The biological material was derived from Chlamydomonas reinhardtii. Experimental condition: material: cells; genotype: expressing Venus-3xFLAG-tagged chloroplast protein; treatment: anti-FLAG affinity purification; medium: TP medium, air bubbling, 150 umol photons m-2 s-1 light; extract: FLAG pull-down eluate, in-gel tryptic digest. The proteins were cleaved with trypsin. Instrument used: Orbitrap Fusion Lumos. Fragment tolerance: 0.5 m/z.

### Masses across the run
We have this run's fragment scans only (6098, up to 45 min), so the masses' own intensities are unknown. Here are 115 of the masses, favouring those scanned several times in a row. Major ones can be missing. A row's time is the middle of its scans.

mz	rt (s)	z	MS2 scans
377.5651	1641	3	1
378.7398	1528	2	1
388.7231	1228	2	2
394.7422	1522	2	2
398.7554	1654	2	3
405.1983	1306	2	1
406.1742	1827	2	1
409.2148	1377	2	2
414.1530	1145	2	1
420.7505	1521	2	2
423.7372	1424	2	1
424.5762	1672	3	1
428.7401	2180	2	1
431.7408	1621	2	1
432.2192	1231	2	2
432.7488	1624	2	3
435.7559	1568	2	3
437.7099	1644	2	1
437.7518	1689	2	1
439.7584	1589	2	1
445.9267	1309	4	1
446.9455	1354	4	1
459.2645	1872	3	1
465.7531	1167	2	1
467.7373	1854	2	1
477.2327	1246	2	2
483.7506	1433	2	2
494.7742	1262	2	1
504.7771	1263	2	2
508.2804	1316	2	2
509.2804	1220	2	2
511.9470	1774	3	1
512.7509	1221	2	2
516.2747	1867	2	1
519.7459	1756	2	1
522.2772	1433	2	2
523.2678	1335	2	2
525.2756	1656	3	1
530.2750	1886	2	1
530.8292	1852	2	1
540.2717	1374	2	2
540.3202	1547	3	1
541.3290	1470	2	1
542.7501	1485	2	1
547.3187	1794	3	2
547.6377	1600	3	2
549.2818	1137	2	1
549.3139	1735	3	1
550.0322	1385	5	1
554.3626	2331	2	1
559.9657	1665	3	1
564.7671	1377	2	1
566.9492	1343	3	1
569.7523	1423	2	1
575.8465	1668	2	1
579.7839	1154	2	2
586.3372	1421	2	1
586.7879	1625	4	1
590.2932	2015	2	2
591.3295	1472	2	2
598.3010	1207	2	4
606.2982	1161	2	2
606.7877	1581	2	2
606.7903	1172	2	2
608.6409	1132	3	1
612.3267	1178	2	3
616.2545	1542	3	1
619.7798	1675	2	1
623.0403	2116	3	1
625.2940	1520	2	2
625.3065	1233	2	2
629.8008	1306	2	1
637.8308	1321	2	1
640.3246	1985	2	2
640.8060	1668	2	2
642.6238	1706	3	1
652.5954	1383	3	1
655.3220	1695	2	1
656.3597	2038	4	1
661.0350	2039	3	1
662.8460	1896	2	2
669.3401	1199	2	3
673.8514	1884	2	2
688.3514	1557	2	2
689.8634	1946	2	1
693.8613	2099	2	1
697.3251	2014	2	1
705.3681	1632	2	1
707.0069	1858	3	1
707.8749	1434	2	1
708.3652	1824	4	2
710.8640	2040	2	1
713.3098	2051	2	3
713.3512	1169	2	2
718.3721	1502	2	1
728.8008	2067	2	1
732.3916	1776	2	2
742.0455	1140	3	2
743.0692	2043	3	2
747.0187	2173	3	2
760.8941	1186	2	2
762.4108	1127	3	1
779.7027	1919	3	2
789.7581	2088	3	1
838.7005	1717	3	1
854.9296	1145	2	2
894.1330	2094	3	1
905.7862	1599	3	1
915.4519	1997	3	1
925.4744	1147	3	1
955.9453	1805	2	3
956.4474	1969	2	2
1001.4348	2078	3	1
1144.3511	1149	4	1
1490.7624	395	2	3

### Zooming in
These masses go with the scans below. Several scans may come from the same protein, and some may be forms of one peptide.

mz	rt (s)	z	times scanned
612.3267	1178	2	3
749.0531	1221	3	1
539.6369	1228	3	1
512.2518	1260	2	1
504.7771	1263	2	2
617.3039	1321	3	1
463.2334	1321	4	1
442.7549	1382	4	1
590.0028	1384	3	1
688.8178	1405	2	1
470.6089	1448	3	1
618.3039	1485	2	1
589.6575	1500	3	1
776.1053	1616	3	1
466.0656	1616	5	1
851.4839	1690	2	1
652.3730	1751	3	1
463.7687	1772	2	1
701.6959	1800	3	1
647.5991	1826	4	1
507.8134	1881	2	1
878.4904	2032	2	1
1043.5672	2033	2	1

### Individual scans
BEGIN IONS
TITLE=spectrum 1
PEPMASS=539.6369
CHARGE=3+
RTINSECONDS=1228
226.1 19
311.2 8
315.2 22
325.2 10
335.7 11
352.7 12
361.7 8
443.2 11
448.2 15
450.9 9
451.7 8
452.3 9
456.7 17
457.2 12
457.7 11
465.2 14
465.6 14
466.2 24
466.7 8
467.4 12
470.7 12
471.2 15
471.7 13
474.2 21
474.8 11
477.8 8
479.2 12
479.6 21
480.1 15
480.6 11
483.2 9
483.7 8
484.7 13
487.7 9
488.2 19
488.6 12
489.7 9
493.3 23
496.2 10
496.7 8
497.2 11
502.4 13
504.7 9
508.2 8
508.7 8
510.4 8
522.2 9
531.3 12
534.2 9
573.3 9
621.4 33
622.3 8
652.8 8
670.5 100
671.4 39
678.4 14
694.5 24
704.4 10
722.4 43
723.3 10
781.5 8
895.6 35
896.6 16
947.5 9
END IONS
Explained peaks: b(6)^2 311.2, b(3) 325.2, y(6)^2 335.7, b(7)^2 361.7, y(8)^2 448.2, b(5) 493.3, y(4) 502.4, y(5) 573.3, b(6) 621.4, b(6) 13C 622.3, y(6) 670.5, y(6) 13C 671.4, b(7)-18 704.4, b(7) 722.4, b(7) 13C 723.3, y(7)-17 781.5, y(8) 895.6, y(8) 13C 896.6, b(9) 947.5
Possible sequences:
* RPAPAQTPQPAKAQR (0.99)
Source protein: Nucleoplasmin-like domain-containing protein (CHLRE_12g551050v5, A0A2K3D658)

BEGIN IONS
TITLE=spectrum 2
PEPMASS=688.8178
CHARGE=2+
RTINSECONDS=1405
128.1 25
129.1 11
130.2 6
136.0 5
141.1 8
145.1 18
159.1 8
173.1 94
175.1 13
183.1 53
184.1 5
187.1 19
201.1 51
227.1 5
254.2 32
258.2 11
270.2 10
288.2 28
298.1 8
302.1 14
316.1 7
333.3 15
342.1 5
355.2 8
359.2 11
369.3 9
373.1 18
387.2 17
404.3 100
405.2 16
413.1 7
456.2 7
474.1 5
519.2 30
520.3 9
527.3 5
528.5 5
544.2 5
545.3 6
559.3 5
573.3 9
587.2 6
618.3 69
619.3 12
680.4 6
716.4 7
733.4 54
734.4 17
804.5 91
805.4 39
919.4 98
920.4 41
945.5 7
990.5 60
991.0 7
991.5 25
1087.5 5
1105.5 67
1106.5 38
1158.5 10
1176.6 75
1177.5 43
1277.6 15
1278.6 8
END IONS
Explained peaks: a(2) 173.1, y(1) 175.1, b(2)-18 183.1, b(2) 201.1, b(3)-18 254.2, y(2)-18 258.2, y(3)-17 316.1, y(3) 333.3, a(4) 359.2, b(4)-18 369.3, b(4) 387.2, y(4) 404.3, y(4) 13C 405.2, y(5) 519.2, y(5) 13C 520.3, a(6) 545.3, b(6) 573.3, y(6) 618.3, y(6) 13C 619.3, y(7)-17 716.4, y(7) 733.4, y(7) 13C 734.4, y(8) 804.5, y(8) 13C 805.4, y(9) 919.4, y(9) 13C 920.4, a(10) 945.5, y(10) 990.5, y(11)-18 1087.5, y(11) 1105.5, y(11) 13C 1106.5, y(12)-18 1158.5, y(12) 1176.6, y(12) 13C 1177.5, y(13) 1277.6, y(13) 13C 1278.6
Possible sequences:
* VTADADADVDAGTR (0.99)
Source protein: Pescadillo homolog (CHLRE_16g683793v5, A0A2K3CU29)

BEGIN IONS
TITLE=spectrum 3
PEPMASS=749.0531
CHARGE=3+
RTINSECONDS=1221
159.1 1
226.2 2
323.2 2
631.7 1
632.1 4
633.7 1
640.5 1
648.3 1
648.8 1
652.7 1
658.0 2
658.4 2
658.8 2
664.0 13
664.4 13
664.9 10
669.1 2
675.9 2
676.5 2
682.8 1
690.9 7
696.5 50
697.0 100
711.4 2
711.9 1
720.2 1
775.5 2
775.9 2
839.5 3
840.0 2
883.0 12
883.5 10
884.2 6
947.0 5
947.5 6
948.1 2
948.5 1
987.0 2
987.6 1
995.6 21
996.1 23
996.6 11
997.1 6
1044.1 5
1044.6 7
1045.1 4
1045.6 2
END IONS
Explained peaks: y(18)^3 664.0, y(12)^2 675.9, b(7) 696.5, y(15)^2 839.5, y(16)^2 883.0, y(17)^2 947.0, y(18)^2 995.6, y(19)^2 1044.1
Possible sequences:
* SAPPKSQQAGPRQQQQQAGPR (0.90)
Source protein: Nucleoplasmin-like domain-containing protein (CHLRE_12g551050v5, A0A2K3D658)

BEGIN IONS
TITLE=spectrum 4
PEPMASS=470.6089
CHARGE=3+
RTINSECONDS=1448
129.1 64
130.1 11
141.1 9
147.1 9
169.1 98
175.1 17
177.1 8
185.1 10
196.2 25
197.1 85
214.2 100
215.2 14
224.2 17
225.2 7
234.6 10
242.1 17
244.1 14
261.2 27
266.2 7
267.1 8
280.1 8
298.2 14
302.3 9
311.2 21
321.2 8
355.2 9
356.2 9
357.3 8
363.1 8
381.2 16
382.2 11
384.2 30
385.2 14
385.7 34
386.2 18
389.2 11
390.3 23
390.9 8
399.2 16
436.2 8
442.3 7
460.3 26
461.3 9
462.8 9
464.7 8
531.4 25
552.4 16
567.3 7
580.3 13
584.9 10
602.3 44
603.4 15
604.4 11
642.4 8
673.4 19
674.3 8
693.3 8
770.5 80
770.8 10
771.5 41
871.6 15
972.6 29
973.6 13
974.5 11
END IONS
Explained peaks: y(1)-18 129.1, y(1) 147.1, a(2) 214.2, b(2)-18 224.2, b(2) 242.1, y(3)-17 244.1, y(3) 261.2, y(6)^2 266.2, a(3) 311.2, b(3)-18 321.2, y(9)^2 385.7, y(4) 389.2, y(10)^2 436.2, y(5)-18 442.3, y(5) 460.3, y(5) 13C 461.3, precursor-18^3 464.7, y(6) 531.4, y(13)^2 584.9, y(7) 602.3, y(7) 13C 603.4, y(8) 673.4, y(8) 13C 674.3, y(9) 770.5, y(10) 871.6, y(11) 972.6, y(11) 13C 973.6
Possible sequences:
* QIPVTTPAAAAKGGK (0.99)
Source protein: Nucleoplasmin-like domain-containing protein (CHLRE_12g551050v5, A0A2K3D658)

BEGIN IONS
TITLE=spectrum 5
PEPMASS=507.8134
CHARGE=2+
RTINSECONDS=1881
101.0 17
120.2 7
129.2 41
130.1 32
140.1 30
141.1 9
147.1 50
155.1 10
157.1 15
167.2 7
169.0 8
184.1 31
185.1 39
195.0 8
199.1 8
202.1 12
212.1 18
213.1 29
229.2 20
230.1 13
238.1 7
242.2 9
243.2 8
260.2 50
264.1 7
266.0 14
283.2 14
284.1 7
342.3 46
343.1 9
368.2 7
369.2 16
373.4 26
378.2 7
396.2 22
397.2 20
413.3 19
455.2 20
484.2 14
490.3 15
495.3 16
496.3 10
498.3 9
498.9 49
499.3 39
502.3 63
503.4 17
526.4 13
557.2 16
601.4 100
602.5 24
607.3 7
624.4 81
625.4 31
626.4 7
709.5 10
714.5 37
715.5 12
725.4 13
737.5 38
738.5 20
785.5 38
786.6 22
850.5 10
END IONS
Explained peaks: a(1) 101.0, y(1) 147.1, a(2) 202.1, b(2)-18 212.1, b(2)-17 213.1, b(2) 230.1, y(2)-18 242.2, y(2) 260.2, b(3)-18 283.2, y(3) 373.4, b(4)-18 396.2, b(5)-18 495.3, precursor-18^2 498.9, y(4) 502.3, y(4) 13C 503.4, y(5) 601.4, y(5) 13C 602.5, b(6)-18 624.4, b(6)-18 13C 625.4, y(6) 714.5, y(6) 13C 715.5, y(7) 785.5, y(7) 13C 786.6, b(8)-18 850.5
Possible sequences:
* QTALVELLK (0.99)
Source protein: Albumin (ALB, P02769, Bos taurus), a common contaminant

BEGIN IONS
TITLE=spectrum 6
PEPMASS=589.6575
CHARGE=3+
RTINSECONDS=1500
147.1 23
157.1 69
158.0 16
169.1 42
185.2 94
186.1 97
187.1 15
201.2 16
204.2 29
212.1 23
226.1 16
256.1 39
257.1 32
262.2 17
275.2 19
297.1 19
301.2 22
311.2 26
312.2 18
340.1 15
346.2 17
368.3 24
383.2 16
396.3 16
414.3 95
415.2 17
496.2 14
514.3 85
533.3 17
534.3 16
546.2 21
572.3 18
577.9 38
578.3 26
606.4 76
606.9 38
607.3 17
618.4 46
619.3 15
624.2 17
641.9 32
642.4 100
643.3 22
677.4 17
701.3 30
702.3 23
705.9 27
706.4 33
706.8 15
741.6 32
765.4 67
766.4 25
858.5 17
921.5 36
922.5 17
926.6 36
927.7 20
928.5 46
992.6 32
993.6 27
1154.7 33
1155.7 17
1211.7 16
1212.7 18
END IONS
Explained peaks: y(1) 147.1, a(2) 157.1, b(2) 185.2, y(2)-18 186.1, y(2) 204.2, b(3) 256.1, y(3) 275.2, y(4) 346.2, b(5)-18 396.3, b(5) 414.3, b(5) 13C 415.2, y(6)-18 496.2, y(6) 514.3, y(12)^2 577.9, y(13)^2 606.4, b(14)-18^2 618.4, y(14)^2 641.9, y(7) 642.4, y(7) 13C 643.3, y(15)^2 677.4, y(16)^2 705.9, y(8) 741.6, y(10) 926.6, y(10) 13C 927.7, y(12) 1154.7, y(12) 13C 1155.7, y(13) 1211.7
Possible sequences:
* LAATGAAGPMGQVKPAAAGK (0.99)
Source protein: Pescadillo homolog (CHLRE_16g683793v5, A0A2K3CU29)

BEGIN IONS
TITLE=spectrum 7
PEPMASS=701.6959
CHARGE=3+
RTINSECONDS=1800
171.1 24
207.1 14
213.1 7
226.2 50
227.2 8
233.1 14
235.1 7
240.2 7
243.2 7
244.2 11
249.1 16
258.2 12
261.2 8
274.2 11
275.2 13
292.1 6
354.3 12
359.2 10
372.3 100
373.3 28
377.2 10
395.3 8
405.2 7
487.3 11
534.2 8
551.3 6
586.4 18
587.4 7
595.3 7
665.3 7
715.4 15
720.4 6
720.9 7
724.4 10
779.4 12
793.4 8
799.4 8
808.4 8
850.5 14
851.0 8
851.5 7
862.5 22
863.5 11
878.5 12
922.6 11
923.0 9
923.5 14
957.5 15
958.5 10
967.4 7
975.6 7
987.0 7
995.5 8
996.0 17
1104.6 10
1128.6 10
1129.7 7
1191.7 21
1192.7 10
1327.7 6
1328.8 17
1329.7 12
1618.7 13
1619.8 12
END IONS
Explained peaks: b(2) 171.1, b(3)-18 240.2, y(4)^2 244.2, b(3) 258.2, y(2) 275.2, y(3)-18 354.3, y(3) 372.3, y(3) 13C 373.3, a(4) 377.2, b(4) 405.2, y(4) 487.3, y(5) 586.4, y(6) 715.4, y(13)^2 793.4, y(7) 862.5, y(7) 13C 863.5, y(15)^2 923.5, y(8) 975.6, y(17)^2 995.5, y(9) 1104.6, b(10) 1128.6, b(10) 13C 1129.7, y(10) 1191.7, y(10) 13C 1192.7, y(11) 1328.8, y(11) 13C 1329.7
Possible sequences:
* LGSFLEQHSELFEVDPKK (0.99)
Source protein: Nucleoplasmin-like domain-containing protein (CHLRE_12g551050v5, A0A2K3D658)

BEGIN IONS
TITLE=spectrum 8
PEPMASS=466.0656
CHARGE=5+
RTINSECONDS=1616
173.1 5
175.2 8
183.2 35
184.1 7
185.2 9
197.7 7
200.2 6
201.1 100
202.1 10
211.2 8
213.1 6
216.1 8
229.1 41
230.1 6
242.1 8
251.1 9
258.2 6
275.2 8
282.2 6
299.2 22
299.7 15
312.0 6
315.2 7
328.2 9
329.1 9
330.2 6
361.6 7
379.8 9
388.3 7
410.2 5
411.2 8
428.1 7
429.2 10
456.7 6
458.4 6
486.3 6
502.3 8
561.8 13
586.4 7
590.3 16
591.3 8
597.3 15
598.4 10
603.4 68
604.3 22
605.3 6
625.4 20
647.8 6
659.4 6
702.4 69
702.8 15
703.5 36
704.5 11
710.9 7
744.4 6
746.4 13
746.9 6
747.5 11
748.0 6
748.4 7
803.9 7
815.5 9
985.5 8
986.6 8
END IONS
Explained peaks: b(2) 216.1, b(4)-18 411.2, b(4) 429.2, y(10)^2 561.8, y(11)^2 590.3, a(6) 597.3, b(6) 625.4, y(13)^2 710.9, y(14)^2 746.4, y(7) 815.5, y(9) 985.5
Possible sequences:
* SQRGPVPLAQLGHAVQRPVGMK (0.99)
Source protein: Nucleoplasmin-like domain-containing protein (CHLRE_12g551050v5, A0A2K3D658)

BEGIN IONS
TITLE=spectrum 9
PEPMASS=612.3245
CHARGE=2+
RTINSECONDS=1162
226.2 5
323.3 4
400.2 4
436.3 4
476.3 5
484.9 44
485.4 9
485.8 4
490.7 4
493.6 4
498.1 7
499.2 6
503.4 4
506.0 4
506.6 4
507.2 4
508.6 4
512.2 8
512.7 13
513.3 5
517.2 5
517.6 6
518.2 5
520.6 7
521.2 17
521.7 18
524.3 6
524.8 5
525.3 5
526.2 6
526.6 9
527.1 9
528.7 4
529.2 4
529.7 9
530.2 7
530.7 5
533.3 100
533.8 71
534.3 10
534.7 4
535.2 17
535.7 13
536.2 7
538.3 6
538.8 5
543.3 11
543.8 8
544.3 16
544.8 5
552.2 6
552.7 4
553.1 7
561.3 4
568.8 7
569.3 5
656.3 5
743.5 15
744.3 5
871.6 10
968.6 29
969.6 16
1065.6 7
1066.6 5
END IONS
Explained peaks: y(4) 400.2, y(9)^2 484.9, y(10)^2 533.3, y(6) 656.3, y(7) 743.5, y(7) 13C 744.3, y(8) 871.6, y(9) 968.6, y(9) 13C 969.6, y(10) 1065.6, y(10) 13C 1066.6
Possible sequences:
* SAPPKSQQAGPR (0.90)
Source protein: Nucleoplasmin-like domain-containing protein (CHLRE_12g551050v5, A0A2K3D658)

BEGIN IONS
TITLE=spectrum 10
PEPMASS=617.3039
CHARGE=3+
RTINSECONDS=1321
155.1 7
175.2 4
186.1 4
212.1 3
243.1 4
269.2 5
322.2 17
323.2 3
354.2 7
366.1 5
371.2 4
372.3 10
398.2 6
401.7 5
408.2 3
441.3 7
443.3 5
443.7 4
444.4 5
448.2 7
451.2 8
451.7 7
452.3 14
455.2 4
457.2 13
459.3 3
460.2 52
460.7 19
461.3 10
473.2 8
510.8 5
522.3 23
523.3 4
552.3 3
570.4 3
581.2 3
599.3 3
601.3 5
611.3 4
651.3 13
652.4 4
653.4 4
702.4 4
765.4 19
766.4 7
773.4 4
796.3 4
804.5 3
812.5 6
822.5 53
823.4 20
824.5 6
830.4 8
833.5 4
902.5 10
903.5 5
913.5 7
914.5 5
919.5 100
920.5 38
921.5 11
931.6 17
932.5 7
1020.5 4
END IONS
Explained peaks: y(1) 175.2, b(3) 243.1, y(2) 322.2, b(4)-18 354.2, b(4) 372.3, y(3) 451.2, b(5)-18 455.2, b(10)-18^2 457.2, y(13)^3 or y(8)^2 460.2, b(5) 473.2, y(9)^2 510.8, y(4) 522.3, y(4) 13C 523.3, b(6) 601.3, y(5) 651.3, y(5) 13C 652.4, y(6) 765.4, y(6) 13C 766.4, b(9)-18 812.5, y(7) 822.5, y(7) 13C 823.4, b(9) 830.4, y(8)-17 902.5, y(8)-17 13C 903.5, b(10)-18 913.5, y(8) 919.5, y(8) 13C 920.5, b(10) 931.6, b(10) 13C 932.5, y(9) 1020.5
Possible sequences:
* GGKETKGTATPGNEAEFR (0.99)
Source protein: Nucleoplasmin-like domain-containing protein (CHLRE_12g551050v5, A0A2K3D658)

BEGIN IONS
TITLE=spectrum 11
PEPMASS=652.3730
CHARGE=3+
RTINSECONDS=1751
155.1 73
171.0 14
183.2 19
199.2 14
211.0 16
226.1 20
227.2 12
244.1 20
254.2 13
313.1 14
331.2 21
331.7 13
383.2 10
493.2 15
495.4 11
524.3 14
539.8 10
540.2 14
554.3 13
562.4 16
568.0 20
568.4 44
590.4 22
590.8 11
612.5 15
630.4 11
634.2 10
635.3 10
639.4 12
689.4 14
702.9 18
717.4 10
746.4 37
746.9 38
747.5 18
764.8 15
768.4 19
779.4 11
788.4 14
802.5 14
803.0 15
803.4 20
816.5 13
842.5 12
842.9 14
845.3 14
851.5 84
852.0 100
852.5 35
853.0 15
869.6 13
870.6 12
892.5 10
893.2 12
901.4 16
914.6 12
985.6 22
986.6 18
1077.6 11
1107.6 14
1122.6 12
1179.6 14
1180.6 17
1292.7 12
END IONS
Compared with scan 8, the neutral mass is about 371.19 Da lighter. Shared peaks include that scan's y(9), y(11)^2 and y(14)^2. Shifted by that mass: scan 8's b(6) to 254.2 (b(3) here).
Explained peaks: b(2) 155.1, a(3) 226.1, b(3) 254.2, y(9)^2 493.2, y(16)^3 568.4, y(11)^2 590.4, b(13)^2 or a(7) 635.3, y(14)^2 746.4, y(15)^2 803.4, y(16)^2 851.5, y(17)^2 901.4, y(8) 914.6, y(9) 985.6, y(9) 13C 986.6, y(10) 1122.6, y(11) 1179.6, y(12) 1292.7
Possible sequences:
* GPVPLAQLGHAVQRPVGMK (0.99)
Source protein: Nucleoplasmin-like domain-containing protein (CHLRE_12g551050v5, A0A2K3D658)

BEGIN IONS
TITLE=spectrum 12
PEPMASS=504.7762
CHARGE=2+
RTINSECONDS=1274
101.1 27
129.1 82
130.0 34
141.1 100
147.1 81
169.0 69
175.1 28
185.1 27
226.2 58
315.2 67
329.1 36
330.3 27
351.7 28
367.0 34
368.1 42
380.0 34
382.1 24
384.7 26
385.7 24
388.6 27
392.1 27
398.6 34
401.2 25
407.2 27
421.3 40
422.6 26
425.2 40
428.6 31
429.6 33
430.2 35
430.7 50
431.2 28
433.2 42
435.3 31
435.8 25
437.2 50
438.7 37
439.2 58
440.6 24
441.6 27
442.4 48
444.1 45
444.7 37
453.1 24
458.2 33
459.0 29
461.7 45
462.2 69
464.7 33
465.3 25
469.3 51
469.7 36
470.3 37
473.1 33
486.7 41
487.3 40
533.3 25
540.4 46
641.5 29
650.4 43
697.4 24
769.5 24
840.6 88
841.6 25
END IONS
Explained peaks: a(1) 101.1, y(1)-18 129.1, y(1) 147.1, b(2) 226.2, y(3) 315.2, b(4) 368.1, b(5) 469.3, y(6) 540.4, y(7) 641.5
Possible sequences:
* QPAATGPAPAK (0.90)
Source protein: Peptidase C19 ubiquitin carboxyl-terminal hydrolase domain-containing protein (CHLRE_16g670850v5, A0A2K3CUI0)

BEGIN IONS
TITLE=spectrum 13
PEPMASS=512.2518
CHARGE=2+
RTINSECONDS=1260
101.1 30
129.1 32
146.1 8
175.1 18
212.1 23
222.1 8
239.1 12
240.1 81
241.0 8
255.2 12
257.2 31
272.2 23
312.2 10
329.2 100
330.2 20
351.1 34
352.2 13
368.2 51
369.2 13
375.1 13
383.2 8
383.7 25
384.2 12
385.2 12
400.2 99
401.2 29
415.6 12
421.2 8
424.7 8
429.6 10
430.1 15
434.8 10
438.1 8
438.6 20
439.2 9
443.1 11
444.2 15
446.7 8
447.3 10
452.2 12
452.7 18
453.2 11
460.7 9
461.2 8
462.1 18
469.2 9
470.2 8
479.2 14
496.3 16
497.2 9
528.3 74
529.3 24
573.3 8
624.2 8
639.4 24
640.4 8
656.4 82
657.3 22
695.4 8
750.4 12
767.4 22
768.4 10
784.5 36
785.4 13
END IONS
Explained peaks: y(1) 175.1, a(2) 212.1, b(2)-18 222.1, b(2) 240.1, y(2)-17 255.2, y(2) 272.2, y(3)-17 312.2, y(3) 329.2, b(3)-17 351.1, b(3) 368.2, b(3) 13C 369.2, y(4)-17 383.2, y(4) 400.2, y(4) 13C 401.2, b(4)-17 479.2, b(4) 496.3, y(5) 528.3, y(5) 13C 529.3, b(5) 624.2, y(6)-17 639.4, y(6)-17 13C 640.4, y(6) 656.4, y(6) 13C 657.3, b(6) 695.4, y(7)-17 767.4, y(7)-17 13C 768.4, y(7) 784.5, y(7) 13C 785.4
Possible sequences:
* [Gln->pyro-Glu]-QQQQQAGPR (0.99)
Source protein: Nucleoplasmin-like domain-containing protein (CHLRE_12g551050v5, A0A2K3D658)

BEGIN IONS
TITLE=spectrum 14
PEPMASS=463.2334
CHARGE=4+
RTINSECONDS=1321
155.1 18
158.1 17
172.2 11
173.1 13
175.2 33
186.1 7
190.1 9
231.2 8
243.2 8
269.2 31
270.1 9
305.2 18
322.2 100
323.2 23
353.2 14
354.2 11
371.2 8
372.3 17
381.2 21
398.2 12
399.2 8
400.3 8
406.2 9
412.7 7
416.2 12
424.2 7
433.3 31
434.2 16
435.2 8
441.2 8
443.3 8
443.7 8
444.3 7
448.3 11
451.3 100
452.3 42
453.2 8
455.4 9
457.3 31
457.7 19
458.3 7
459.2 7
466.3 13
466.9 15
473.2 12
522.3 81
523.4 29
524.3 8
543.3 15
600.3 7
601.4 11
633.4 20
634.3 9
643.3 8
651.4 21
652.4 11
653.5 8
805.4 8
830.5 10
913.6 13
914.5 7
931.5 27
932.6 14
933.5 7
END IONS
The same neutral mass as scan 10, in a different charge state and at about the same time. Recurring here: that scan's b(6), b(9), b(10), y(1), y(2), y(3), y(4) and y(5).
Explained peaks: y(1) 175.2, b(3) 243.2, y(2)-17 305.2, y(2) 322.2, b(4) 372.3, y(3)-18 433.3, y(3) 451.3, y(3) 13C 452.3, b(5)-18 455.4, b(10)-18^2 457.3, b(10)^2 466.3, b(5) 473.2, y(4) 522.3, y(4) 13C 523.4, b(12)^2 543.3, b(13)^2 600.3, b(6) 601.4, y(5)-18 633.4, y(5) 651.4, y(5) 13C 652.4, y(7)-17 805.4, b(9) 830.5, b(10)-18 913.6, b(10) 931.5, b(10) 13C 932.6
Possible sequences:
* GGKETKGTATPGNEAEFR (0.99)
Source protein: Nucleoplasmin-like domain-containing protein (CHLRE_12g551050v5, A0A2K3D658)

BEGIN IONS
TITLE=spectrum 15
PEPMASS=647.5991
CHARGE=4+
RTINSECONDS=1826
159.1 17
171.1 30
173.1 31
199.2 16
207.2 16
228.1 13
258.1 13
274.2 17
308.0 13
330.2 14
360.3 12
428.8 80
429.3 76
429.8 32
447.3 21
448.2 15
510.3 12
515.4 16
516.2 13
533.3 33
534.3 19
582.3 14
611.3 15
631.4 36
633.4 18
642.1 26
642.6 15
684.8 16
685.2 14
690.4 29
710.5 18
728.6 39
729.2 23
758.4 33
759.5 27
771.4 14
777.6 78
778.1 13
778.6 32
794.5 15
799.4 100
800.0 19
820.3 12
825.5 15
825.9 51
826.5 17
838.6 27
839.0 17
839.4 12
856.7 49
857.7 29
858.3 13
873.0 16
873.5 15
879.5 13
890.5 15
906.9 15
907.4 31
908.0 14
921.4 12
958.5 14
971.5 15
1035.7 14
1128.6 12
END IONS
Compared with scan 7, the neutral mass is about 484.30 Da heavier. The peaks in common include that scan's b(2), b(3) and b(10). Shifted by that mass, divided by the ion's charge: that scan's y(3) to 856.7 (y(8) here), y(13)^2 to 1035.7 (y(18)^2 here).
Explained peaks: b(2) 171.1, b(3) 258.1, y(3)-17 330.2, y(8)^2 428.8, y(6) 631.4, y(19)^3 728.6, b(7)-17 758.4, y(20)^3 777.6, b(14)-18^2 800.0, y(22)^3 825.9, y(15)^2 or y(8)-18 838.6, y(8) 856.7, y(8) 13C 857.7, y(16)^2 907.4, y(18)^2 1035.7, b(10) 1128.6
Possible sequences:
* LGSFLEQHSELFEVDPKKGVSLK (0.99)
Source protein: Nucleoplasmin-like domain-containing protein (CHLRE_12g551050v5, A0A2K3D658)

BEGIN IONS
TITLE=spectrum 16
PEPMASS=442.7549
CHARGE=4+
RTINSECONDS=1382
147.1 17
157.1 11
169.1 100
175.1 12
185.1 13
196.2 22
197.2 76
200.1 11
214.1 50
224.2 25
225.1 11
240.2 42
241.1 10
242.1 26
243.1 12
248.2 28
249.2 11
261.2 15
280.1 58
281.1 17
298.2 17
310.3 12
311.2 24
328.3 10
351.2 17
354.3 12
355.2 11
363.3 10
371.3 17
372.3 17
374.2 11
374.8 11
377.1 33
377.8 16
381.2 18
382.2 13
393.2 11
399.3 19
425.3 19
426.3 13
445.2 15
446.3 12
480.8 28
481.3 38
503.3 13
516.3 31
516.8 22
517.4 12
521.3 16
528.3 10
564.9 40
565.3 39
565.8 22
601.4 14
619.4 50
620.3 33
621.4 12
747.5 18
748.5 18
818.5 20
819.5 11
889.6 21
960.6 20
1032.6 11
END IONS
Relative to scan 4, this peptide measures about 358.19 Da heavier. Shared peaks include that scan's b(2) and y(1). Moved by the same mass, divided by the ion's charge: scan 4's y(3) to 619.4 (y(6) here), y(4) to 747.5 (y(7) here), y(5) to 818.5 (y(8) here), y(6) to 889.6 (y(9) here), y(6)^2 to 445.2 (y(9)^2 here).
Explained peaks: y(1) 147.1, a(2) 214.1, b(2)-18 224.2, b(2) 242.1, y(2) 248.2, y(6)^2 310.3, a(3) 311.2, y(7)^2 374.2, y(3) 377.1, y(9)^2 445.2, y(10)^2 481.3, y(11)^2 516.3, b(5)-18 521.3, y(12)^2 564.9, y(6)-18 601.4, y(6) 619.4, y(7) 747.5, y(8) 818.5, y(8) 13C 819.5, y(9) 889.6, y(10) 960.6
Possible sequences:
* QIPVTTPAAAAKGGKETK (0.99)
Source protein: Nucleoplasmin-like domain-containing protein (CHLRE_12g551050v5, A0A2K3D658)

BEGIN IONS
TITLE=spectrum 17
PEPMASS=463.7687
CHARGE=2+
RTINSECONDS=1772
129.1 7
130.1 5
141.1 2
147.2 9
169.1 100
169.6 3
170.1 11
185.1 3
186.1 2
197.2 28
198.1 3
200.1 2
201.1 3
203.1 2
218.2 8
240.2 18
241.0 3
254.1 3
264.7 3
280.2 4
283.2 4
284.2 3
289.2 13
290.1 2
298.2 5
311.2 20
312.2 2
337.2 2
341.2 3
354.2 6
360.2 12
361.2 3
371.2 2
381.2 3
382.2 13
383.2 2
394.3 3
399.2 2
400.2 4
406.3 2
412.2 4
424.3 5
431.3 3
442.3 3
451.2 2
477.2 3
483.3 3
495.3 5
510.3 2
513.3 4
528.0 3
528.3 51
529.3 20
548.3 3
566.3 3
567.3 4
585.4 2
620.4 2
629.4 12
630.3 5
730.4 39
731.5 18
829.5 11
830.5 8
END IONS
Explained peaks: y(1) 147.2, a(2) 169.1, b(2) 197.2, y(2)-18 200.1, y(2) 218.2, b(3)-18 280.2, y(3) 289.2, b(3) 298.2, y(4) 360.2, y(4) 13C 361.2, a(4) 371.2, b(4)-18 381.2, b(4)-17 382.2, b(4)-17 13C 383.2, b(4) 399.2, y(5) 431.3, y(6) 528.3, y(6) 13C 529.3, b(6) 567.3, b(7)-18 620.4, y(7) 629.4, y(7) 13C 630.3, y(8) 730.4, y(8) 13C 731.5, y(9) 829.5, y(9) 13C 830.5
Possible sequences:
* PVTTPAAAAK (0.99)
Source protein: Nucleoplasmin-like domain-containing protein (CHLRE_12g551050v5, A0A2K3D658)

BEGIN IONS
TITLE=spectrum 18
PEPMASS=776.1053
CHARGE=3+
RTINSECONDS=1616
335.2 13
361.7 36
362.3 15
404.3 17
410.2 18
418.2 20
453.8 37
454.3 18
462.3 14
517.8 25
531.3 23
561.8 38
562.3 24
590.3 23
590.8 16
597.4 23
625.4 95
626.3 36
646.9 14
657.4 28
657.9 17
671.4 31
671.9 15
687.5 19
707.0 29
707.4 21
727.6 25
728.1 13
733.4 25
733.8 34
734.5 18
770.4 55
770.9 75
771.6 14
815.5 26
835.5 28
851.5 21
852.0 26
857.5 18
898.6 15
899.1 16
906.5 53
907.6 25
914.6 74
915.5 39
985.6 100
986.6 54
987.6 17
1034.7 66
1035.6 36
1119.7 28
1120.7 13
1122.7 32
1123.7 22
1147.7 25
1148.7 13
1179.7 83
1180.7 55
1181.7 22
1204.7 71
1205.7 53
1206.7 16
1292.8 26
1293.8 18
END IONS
Same neutral mass as scan 8, at another charge and at about the same time. Recurring here: scan 8's b(6), y(7), y(9), y(10)^2 and y(11)^2.
Explained peaks: y(3) 335.2, b(7)^2 361.7, b(8)^2 418.2, b(9)^2 453.8, b(10)^2 517.8, y(5) 531.3, y(10)^2 561.8, y(11)^2 590.3, a(6) 597.4, b(6) 625.4, b(6) 13C 626.3, y(12)^2 646.9, b(13)^2 671.4, y(6) 687.5, b(14)^2 707.0, precursor-18^3 770.4, y(7) 815.5, b(8) 835.5, y(16)^2 851.5, b(17)^2 898.6, b(9) 906.5, b(9) 13C 907.6, y(8) 914.6, y(8) 13C 915.5, y(9) 985.6, y(9) 13C 986.6, b(10) 1034.7, b(10) 13C 1035.6, y(10) 1122.7, y(10) 13C 1123.7, b(11) 1147.7, b(11) 13C 1148.7, y(11) 1179.7, y(11) 13C 1180.7, b(12) 1204.7, b(12) 13C 1205.7, y(12) 1292.8, y(12) 13C 1293.8
Possible sequences:
* SQRGPVPLAQLGHAVQRPVGMK (0.99)
Source protein: Nucleoplasmin-like domain-containing protein (CHLRE_12g551050v5, A0A2K3D658)

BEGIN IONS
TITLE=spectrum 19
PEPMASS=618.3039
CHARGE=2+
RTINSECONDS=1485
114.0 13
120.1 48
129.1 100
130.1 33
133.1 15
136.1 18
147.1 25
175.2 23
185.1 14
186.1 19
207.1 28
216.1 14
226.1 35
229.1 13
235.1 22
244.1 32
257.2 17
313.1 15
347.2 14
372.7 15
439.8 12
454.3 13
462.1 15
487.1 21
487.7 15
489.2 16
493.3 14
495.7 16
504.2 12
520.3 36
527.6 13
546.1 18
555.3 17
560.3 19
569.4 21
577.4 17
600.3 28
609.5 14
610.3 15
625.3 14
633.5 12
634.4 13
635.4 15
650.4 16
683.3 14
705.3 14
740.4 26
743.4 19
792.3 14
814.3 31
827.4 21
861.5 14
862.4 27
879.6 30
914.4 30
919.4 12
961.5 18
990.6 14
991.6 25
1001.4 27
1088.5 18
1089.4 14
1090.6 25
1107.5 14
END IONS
Explained peaks: b(1) 114.0, F immonium 120.1, y(1)-18 129.1, y(1) 147.1, b(2) 229.1, y(2)-18 257.2, y(4) 493.3, b(5)-18 569.4, precursor-18^2 609.5, b(6) 743.4, b(7) 814.3, y(7)-18 861.5, y(7)-17 862.4, y(7) 879.6, b(8) 961.5
Possible sequences:
* [Acetyl]-ADQTERAFQK (0.90)
Source protein: Small ribosomal subunit protein uS17 N-terminal domain-containing protein (CHLRE_12g514500v5, A8JHC3)

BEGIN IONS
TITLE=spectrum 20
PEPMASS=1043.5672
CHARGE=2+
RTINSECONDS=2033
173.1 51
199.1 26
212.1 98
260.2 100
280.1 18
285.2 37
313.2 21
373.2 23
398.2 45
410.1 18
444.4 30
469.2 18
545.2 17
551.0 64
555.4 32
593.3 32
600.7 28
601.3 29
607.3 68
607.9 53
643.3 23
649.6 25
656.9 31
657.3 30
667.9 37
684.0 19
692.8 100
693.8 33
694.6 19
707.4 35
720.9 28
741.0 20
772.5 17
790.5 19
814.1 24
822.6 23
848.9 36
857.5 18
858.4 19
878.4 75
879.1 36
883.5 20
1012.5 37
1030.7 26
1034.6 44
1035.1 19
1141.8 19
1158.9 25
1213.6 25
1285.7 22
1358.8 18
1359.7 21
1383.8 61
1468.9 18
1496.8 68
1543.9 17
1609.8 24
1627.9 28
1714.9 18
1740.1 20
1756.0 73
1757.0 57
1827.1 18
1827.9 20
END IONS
Explained peaks: b(3)-18 212.1, y(2) 260.2, b(4)-18 313.2, y(3) 373.2, b(5)-18 410.1, y(4) 444.4, b(15)^2 772.5, b(17)^2 857.5, y(16)^2 878.4, precursor-18^2 1034.6, y(10)-17 1141.8, y(10) 1158.9, b(12)-18 1213.6, y(12) 1358.8, b(13) 1359.7, b(15) 1543.9, y(16) 1756.0, y(16) 13C 1757.0, b(18) 1827.1
Possible sequences:
* GTATPGNEAEFRQALVALLK (0.90)
Source protein: Nucleoplasmin-like domain-containing protein (CHLRE_12g551050v5, A0A2K3D658)

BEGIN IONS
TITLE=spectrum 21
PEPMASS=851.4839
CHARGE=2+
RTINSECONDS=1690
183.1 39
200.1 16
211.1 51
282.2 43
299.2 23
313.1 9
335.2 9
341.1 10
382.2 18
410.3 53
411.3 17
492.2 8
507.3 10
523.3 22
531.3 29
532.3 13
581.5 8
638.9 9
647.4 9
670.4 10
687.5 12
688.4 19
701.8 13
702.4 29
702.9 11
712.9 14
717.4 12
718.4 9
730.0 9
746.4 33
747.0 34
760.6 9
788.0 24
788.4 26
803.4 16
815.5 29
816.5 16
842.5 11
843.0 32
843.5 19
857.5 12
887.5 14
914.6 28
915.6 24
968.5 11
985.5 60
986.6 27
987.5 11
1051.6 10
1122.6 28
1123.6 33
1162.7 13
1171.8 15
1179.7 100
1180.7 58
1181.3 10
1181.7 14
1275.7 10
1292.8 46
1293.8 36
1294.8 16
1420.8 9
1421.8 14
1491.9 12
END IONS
Against scan 11, this peptide measures about 253.14 Da lighter. Recurring here: scan 11's y(8), y(9), y(10), y(11), y(12) and y(14)^2.
Explained peaks: a(2) 183.1, b(2) 211.1, b(3) 282.2, y(3) 335.2, a(4) 382.2, b(4) 410.3, b(4) 13C 411.3, b(5) 523.3, y(5) 531.3, y(5) 13C 532.3, y(6)-17 670.4, y(6) 687.5, b(14)^2 712.9, b(7) 717.4, y(14)^2 746.4, b(8) 788.4, y(7) 815.5, y(7) 13C 816.5, precursor-18^2 843.0, b(9) 887.5, y(8) 914.6, y(9)-17 968.5, y(9) 985.5, y(9) 13C 986.6, y(10) 1122.6, b(11) 1171.8, y(11) 1179.7, y(11) 13C 1180.7, y(12)-17 1275.7, y(12) 1292.8, y(12) 13C 1293.8, y(13) 1420.8, y(14) 1491.9
Possible sequences:
* PLAQLGHAVQRPVGMK (0.99)
Source protein: Nucleoplasmin-like domain-containing protein (CHLRE_12g551050v5, A0A2K3D658)

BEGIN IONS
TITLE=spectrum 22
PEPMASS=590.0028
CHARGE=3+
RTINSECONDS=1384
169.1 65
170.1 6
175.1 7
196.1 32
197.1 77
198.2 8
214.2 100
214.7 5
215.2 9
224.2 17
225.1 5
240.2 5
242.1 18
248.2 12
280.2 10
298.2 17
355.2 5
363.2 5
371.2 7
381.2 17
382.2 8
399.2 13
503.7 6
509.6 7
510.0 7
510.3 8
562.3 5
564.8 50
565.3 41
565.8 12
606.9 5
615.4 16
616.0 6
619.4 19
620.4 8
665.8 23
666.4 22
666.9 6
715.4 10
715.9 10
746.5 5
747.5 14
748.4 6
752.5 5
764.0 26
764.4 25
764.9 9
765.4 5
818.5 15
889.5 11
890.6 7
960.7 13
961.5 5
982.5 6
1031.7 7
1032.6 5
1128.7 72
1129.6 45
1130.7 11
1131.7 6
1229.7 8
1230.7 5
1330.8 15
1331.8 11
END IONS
The same neutral mass as scan 16, at another charge and at about the same time. Shared peaks include that scan's b(2), y(2), y(6), y(7), y(8), y(9), y(10) and y(12)^2.
Explained peaks: a(2) 214.2, b(2)-18 224.2, b(2) 242.1, y(2) 248.2, y(5) 562.3, y(12)^2 564.8, y(13)^2 615.4, y(6) 619.4, y(6) 13C 620.4, y(14)^2 665.8, y(15)^2 715.4, y(7) 747.5, y(7) 13C 748.4, y(16)^2 764.0, y(8) 818.5, y(9) 889.5, y(9) 13C 890.6, y(10) 960.7, y(10) 13C 961.5, y(11) 1031.7, y(11) 13C 1032.6, y(12) 1128.7, y(12) 13C 1129.6, y(13) 1229.7, y(13) 13C 1230.7, y(14) 1330.8, y(14) 13C 1331.8
Possible sequences:
* QIPVTTPAAAAKGGKETK (0.99)
Source protein: Nucleoplasmin-like domain-containing protein (CHLRE_12g551050v5, A0A2K3D658)

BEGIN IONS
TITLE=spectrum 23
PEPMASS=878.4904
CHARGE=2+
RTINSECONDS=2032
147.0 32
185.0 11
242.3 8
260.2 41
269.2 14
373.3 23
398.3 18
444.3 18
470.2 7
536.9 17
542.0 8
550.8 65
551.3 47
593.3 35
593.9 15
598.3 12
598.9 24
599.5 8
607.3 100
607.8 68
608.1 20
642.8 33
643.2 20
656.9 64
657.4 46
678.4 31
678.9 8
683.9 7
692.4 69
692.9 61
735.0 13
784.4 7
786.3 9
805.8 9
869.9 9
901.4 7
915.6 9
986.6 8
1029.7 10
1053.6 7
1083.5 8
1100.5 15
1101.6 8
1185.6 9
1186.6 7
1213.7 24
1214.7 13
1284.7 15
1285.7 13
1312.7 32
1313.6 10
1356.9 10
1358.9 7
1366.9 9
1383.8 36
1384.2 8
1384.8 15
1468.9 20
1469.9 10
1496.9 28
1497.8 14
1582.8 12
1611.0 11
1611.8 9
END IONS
Against scan 20, this peptide measures about 330.15 Da lighter. Recurring here: that scan's y(2), y(3), y(4) and y(12). Shifted by that mass, divided by the ion's charge: that scan's b(13) to 1029.7 (b(9) here), b(15) to 1213.7 (b(11) here), b(15)^2 to 607.3 (b(11)^2 here), b(17)^2 to 692.4 (b(13)^2 here), b(18) to 1496.9 (b(14) here).
Explained peaks: y(1) 147.0, y(2)-18 242.3, y(2) 260.2, b(3) 269.2, y(3) 373.3, b(4) 398.3, y(4) 444.3, b(10)^2 550.8, b(6) 598.3, b(11)^2 607.3, b(12)^2 656.9, b(13)^2 692.4, b(8) 901.4, b(9) 1029.7, b(10)-17 1083.5, b(10) 1100.5, b(10) 13C 1101.6, b(11) 1213.7, b(11) 13C 1214.7, a(12) 1284.7, b(12) 1312.7, b(12) 13C 1313.6, y(12) 1358.9, b(13) 1383.8, b(14) 1496.9, b(14) 13C 1497.8
Possible sequences:
* PGNEAEFRQALVALLK (0.99)
Source protein: Nucleoplasmin-like domain-containing protein (CHLRE_12g551050v5, A0A2K3D658)

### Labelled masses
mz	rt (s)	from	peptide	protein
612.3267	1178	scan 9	SAPPKSQQAGPR	Nucleoplasmin-like domain-containing protein (A0A2K3D658)
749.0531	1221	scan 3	SAPPKSQQAGPRQQQQQAGPR	Nucleoplasmin-like domain-containing protein (A0A2K3D658)
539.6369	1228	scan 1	RPAPAQTPQPAKAQR	Nucleoplasmin-like domain-containing protein (A0A2K3D658)
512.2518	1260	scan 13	[Gln->pyro-Glu]-QQQQQAGPR	Nucleoplasmin-like domain-containing protein (A0A2K3D658)
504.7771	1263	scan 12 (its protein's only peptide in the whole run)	QPAATGPAPAK	Peptidase C19 ubiquitin carboxyl-terminal hydrolase domain-containing protein (A0A2K3CUI0) (rests on one peptide)
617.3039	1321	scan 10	GGKETKGTATPGNEAEFR	Nucleoplasmin-like domain-containing protein (A0A2K3D658)
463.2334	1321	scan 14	GGKETKGTATPGNEAEFR	Nucleoplasmin-like domain-containing protein (A0A2K3D658)
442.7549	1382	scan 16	QIPVTTPAAAAKGGKETK	Nucleoplasmin-like domain-containing protein (A0A2K3D658)
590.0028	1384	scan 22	QIPVTTPAAAAKGGKETK	Nucleoplasmin-like domain-containing protein (A0A2K3D658)
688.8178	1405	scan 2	VTADADADVDAGTR	Pescadillo homolog (A0A2K3CU29)
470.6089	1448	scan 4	QIPVTTPAAAAKGGK	Nucleoplasmin-like domain-containing protein (A0A2K3D658)
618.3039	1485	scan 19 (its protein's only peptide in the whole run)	[Acetyl]-ADQTERAFQK	Small ribosomal subunit protein uS17 N-terminal domain-containing protein (A8JHC3) (rests on one peptide)
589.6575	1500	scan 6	LAATGAAGPMGQVKPAAAGK	Pescadillo homolog (A0A2K3CU29)
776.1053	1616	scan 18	SQRGPVPLAQLGHAVQRPVGMK	Nucleoplasmin-like domain-containing protein (A0A2K3D658)
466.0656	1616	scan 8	SQRGPVPLAQLGHAVQRPVGMK	Nucleoplasmin-like domain-containing protein (A0A2K3D658)
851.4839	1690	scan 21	PLAQLGHAVQRPVGMK	Nucleoplasmin-like domain-containing protein (A0A2K3D658)
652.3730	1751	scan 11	GPVPLAQLGHAVQRPVGMK	Nucleoplasmin-like domain-containing protein (A0A2K3D658)
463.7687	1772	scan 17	PVTTPAAAAK	Nucleoplasmin-like domain-containing protein (A0A2K3D658)
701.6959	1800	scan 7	LGSFLEQHSELFEVDPKK	Nucleoplasmin-like domain-containing protein (A0A2K3D658)
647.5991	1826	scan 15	LGSFLEQHSELFEVDPKKGVSLK	Nucleoplasmin-like domain-containing protein (A0A2K3D658)
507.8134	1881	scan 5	QTALVELLK	ALB of Bos taurus, a contaminant
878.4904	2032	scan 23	PGNEAEFRQALVALLK	Nucleoplasmin-like domain-containing protein (A0A2K3D658)
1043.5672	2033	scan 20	GTATPGNEAEFRQALVALLK	Nucleoplasmin-like domain-containing protein (A0A2K3D658)

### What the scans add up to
- Scans 1, 3, 4, 7, 8, 9, 10, 11, 13, 14, 15, 16, 17, 18, 20, 21, 22 and 23: 15 peptides of Nucleoplasmin-like domain-containing protein (CHLRE_12g551050v5, A0A2K3D658). These scans cover residues 242-256, 267-347 and 353-375 of its 382 residues.
- Scans 2 and 6: 2 peptides of Pescadillo homolog (CHLRE_16g683793v5, A0A2K3CU29). These scans cover residues 419-432 and 744-763 of its 838 residues.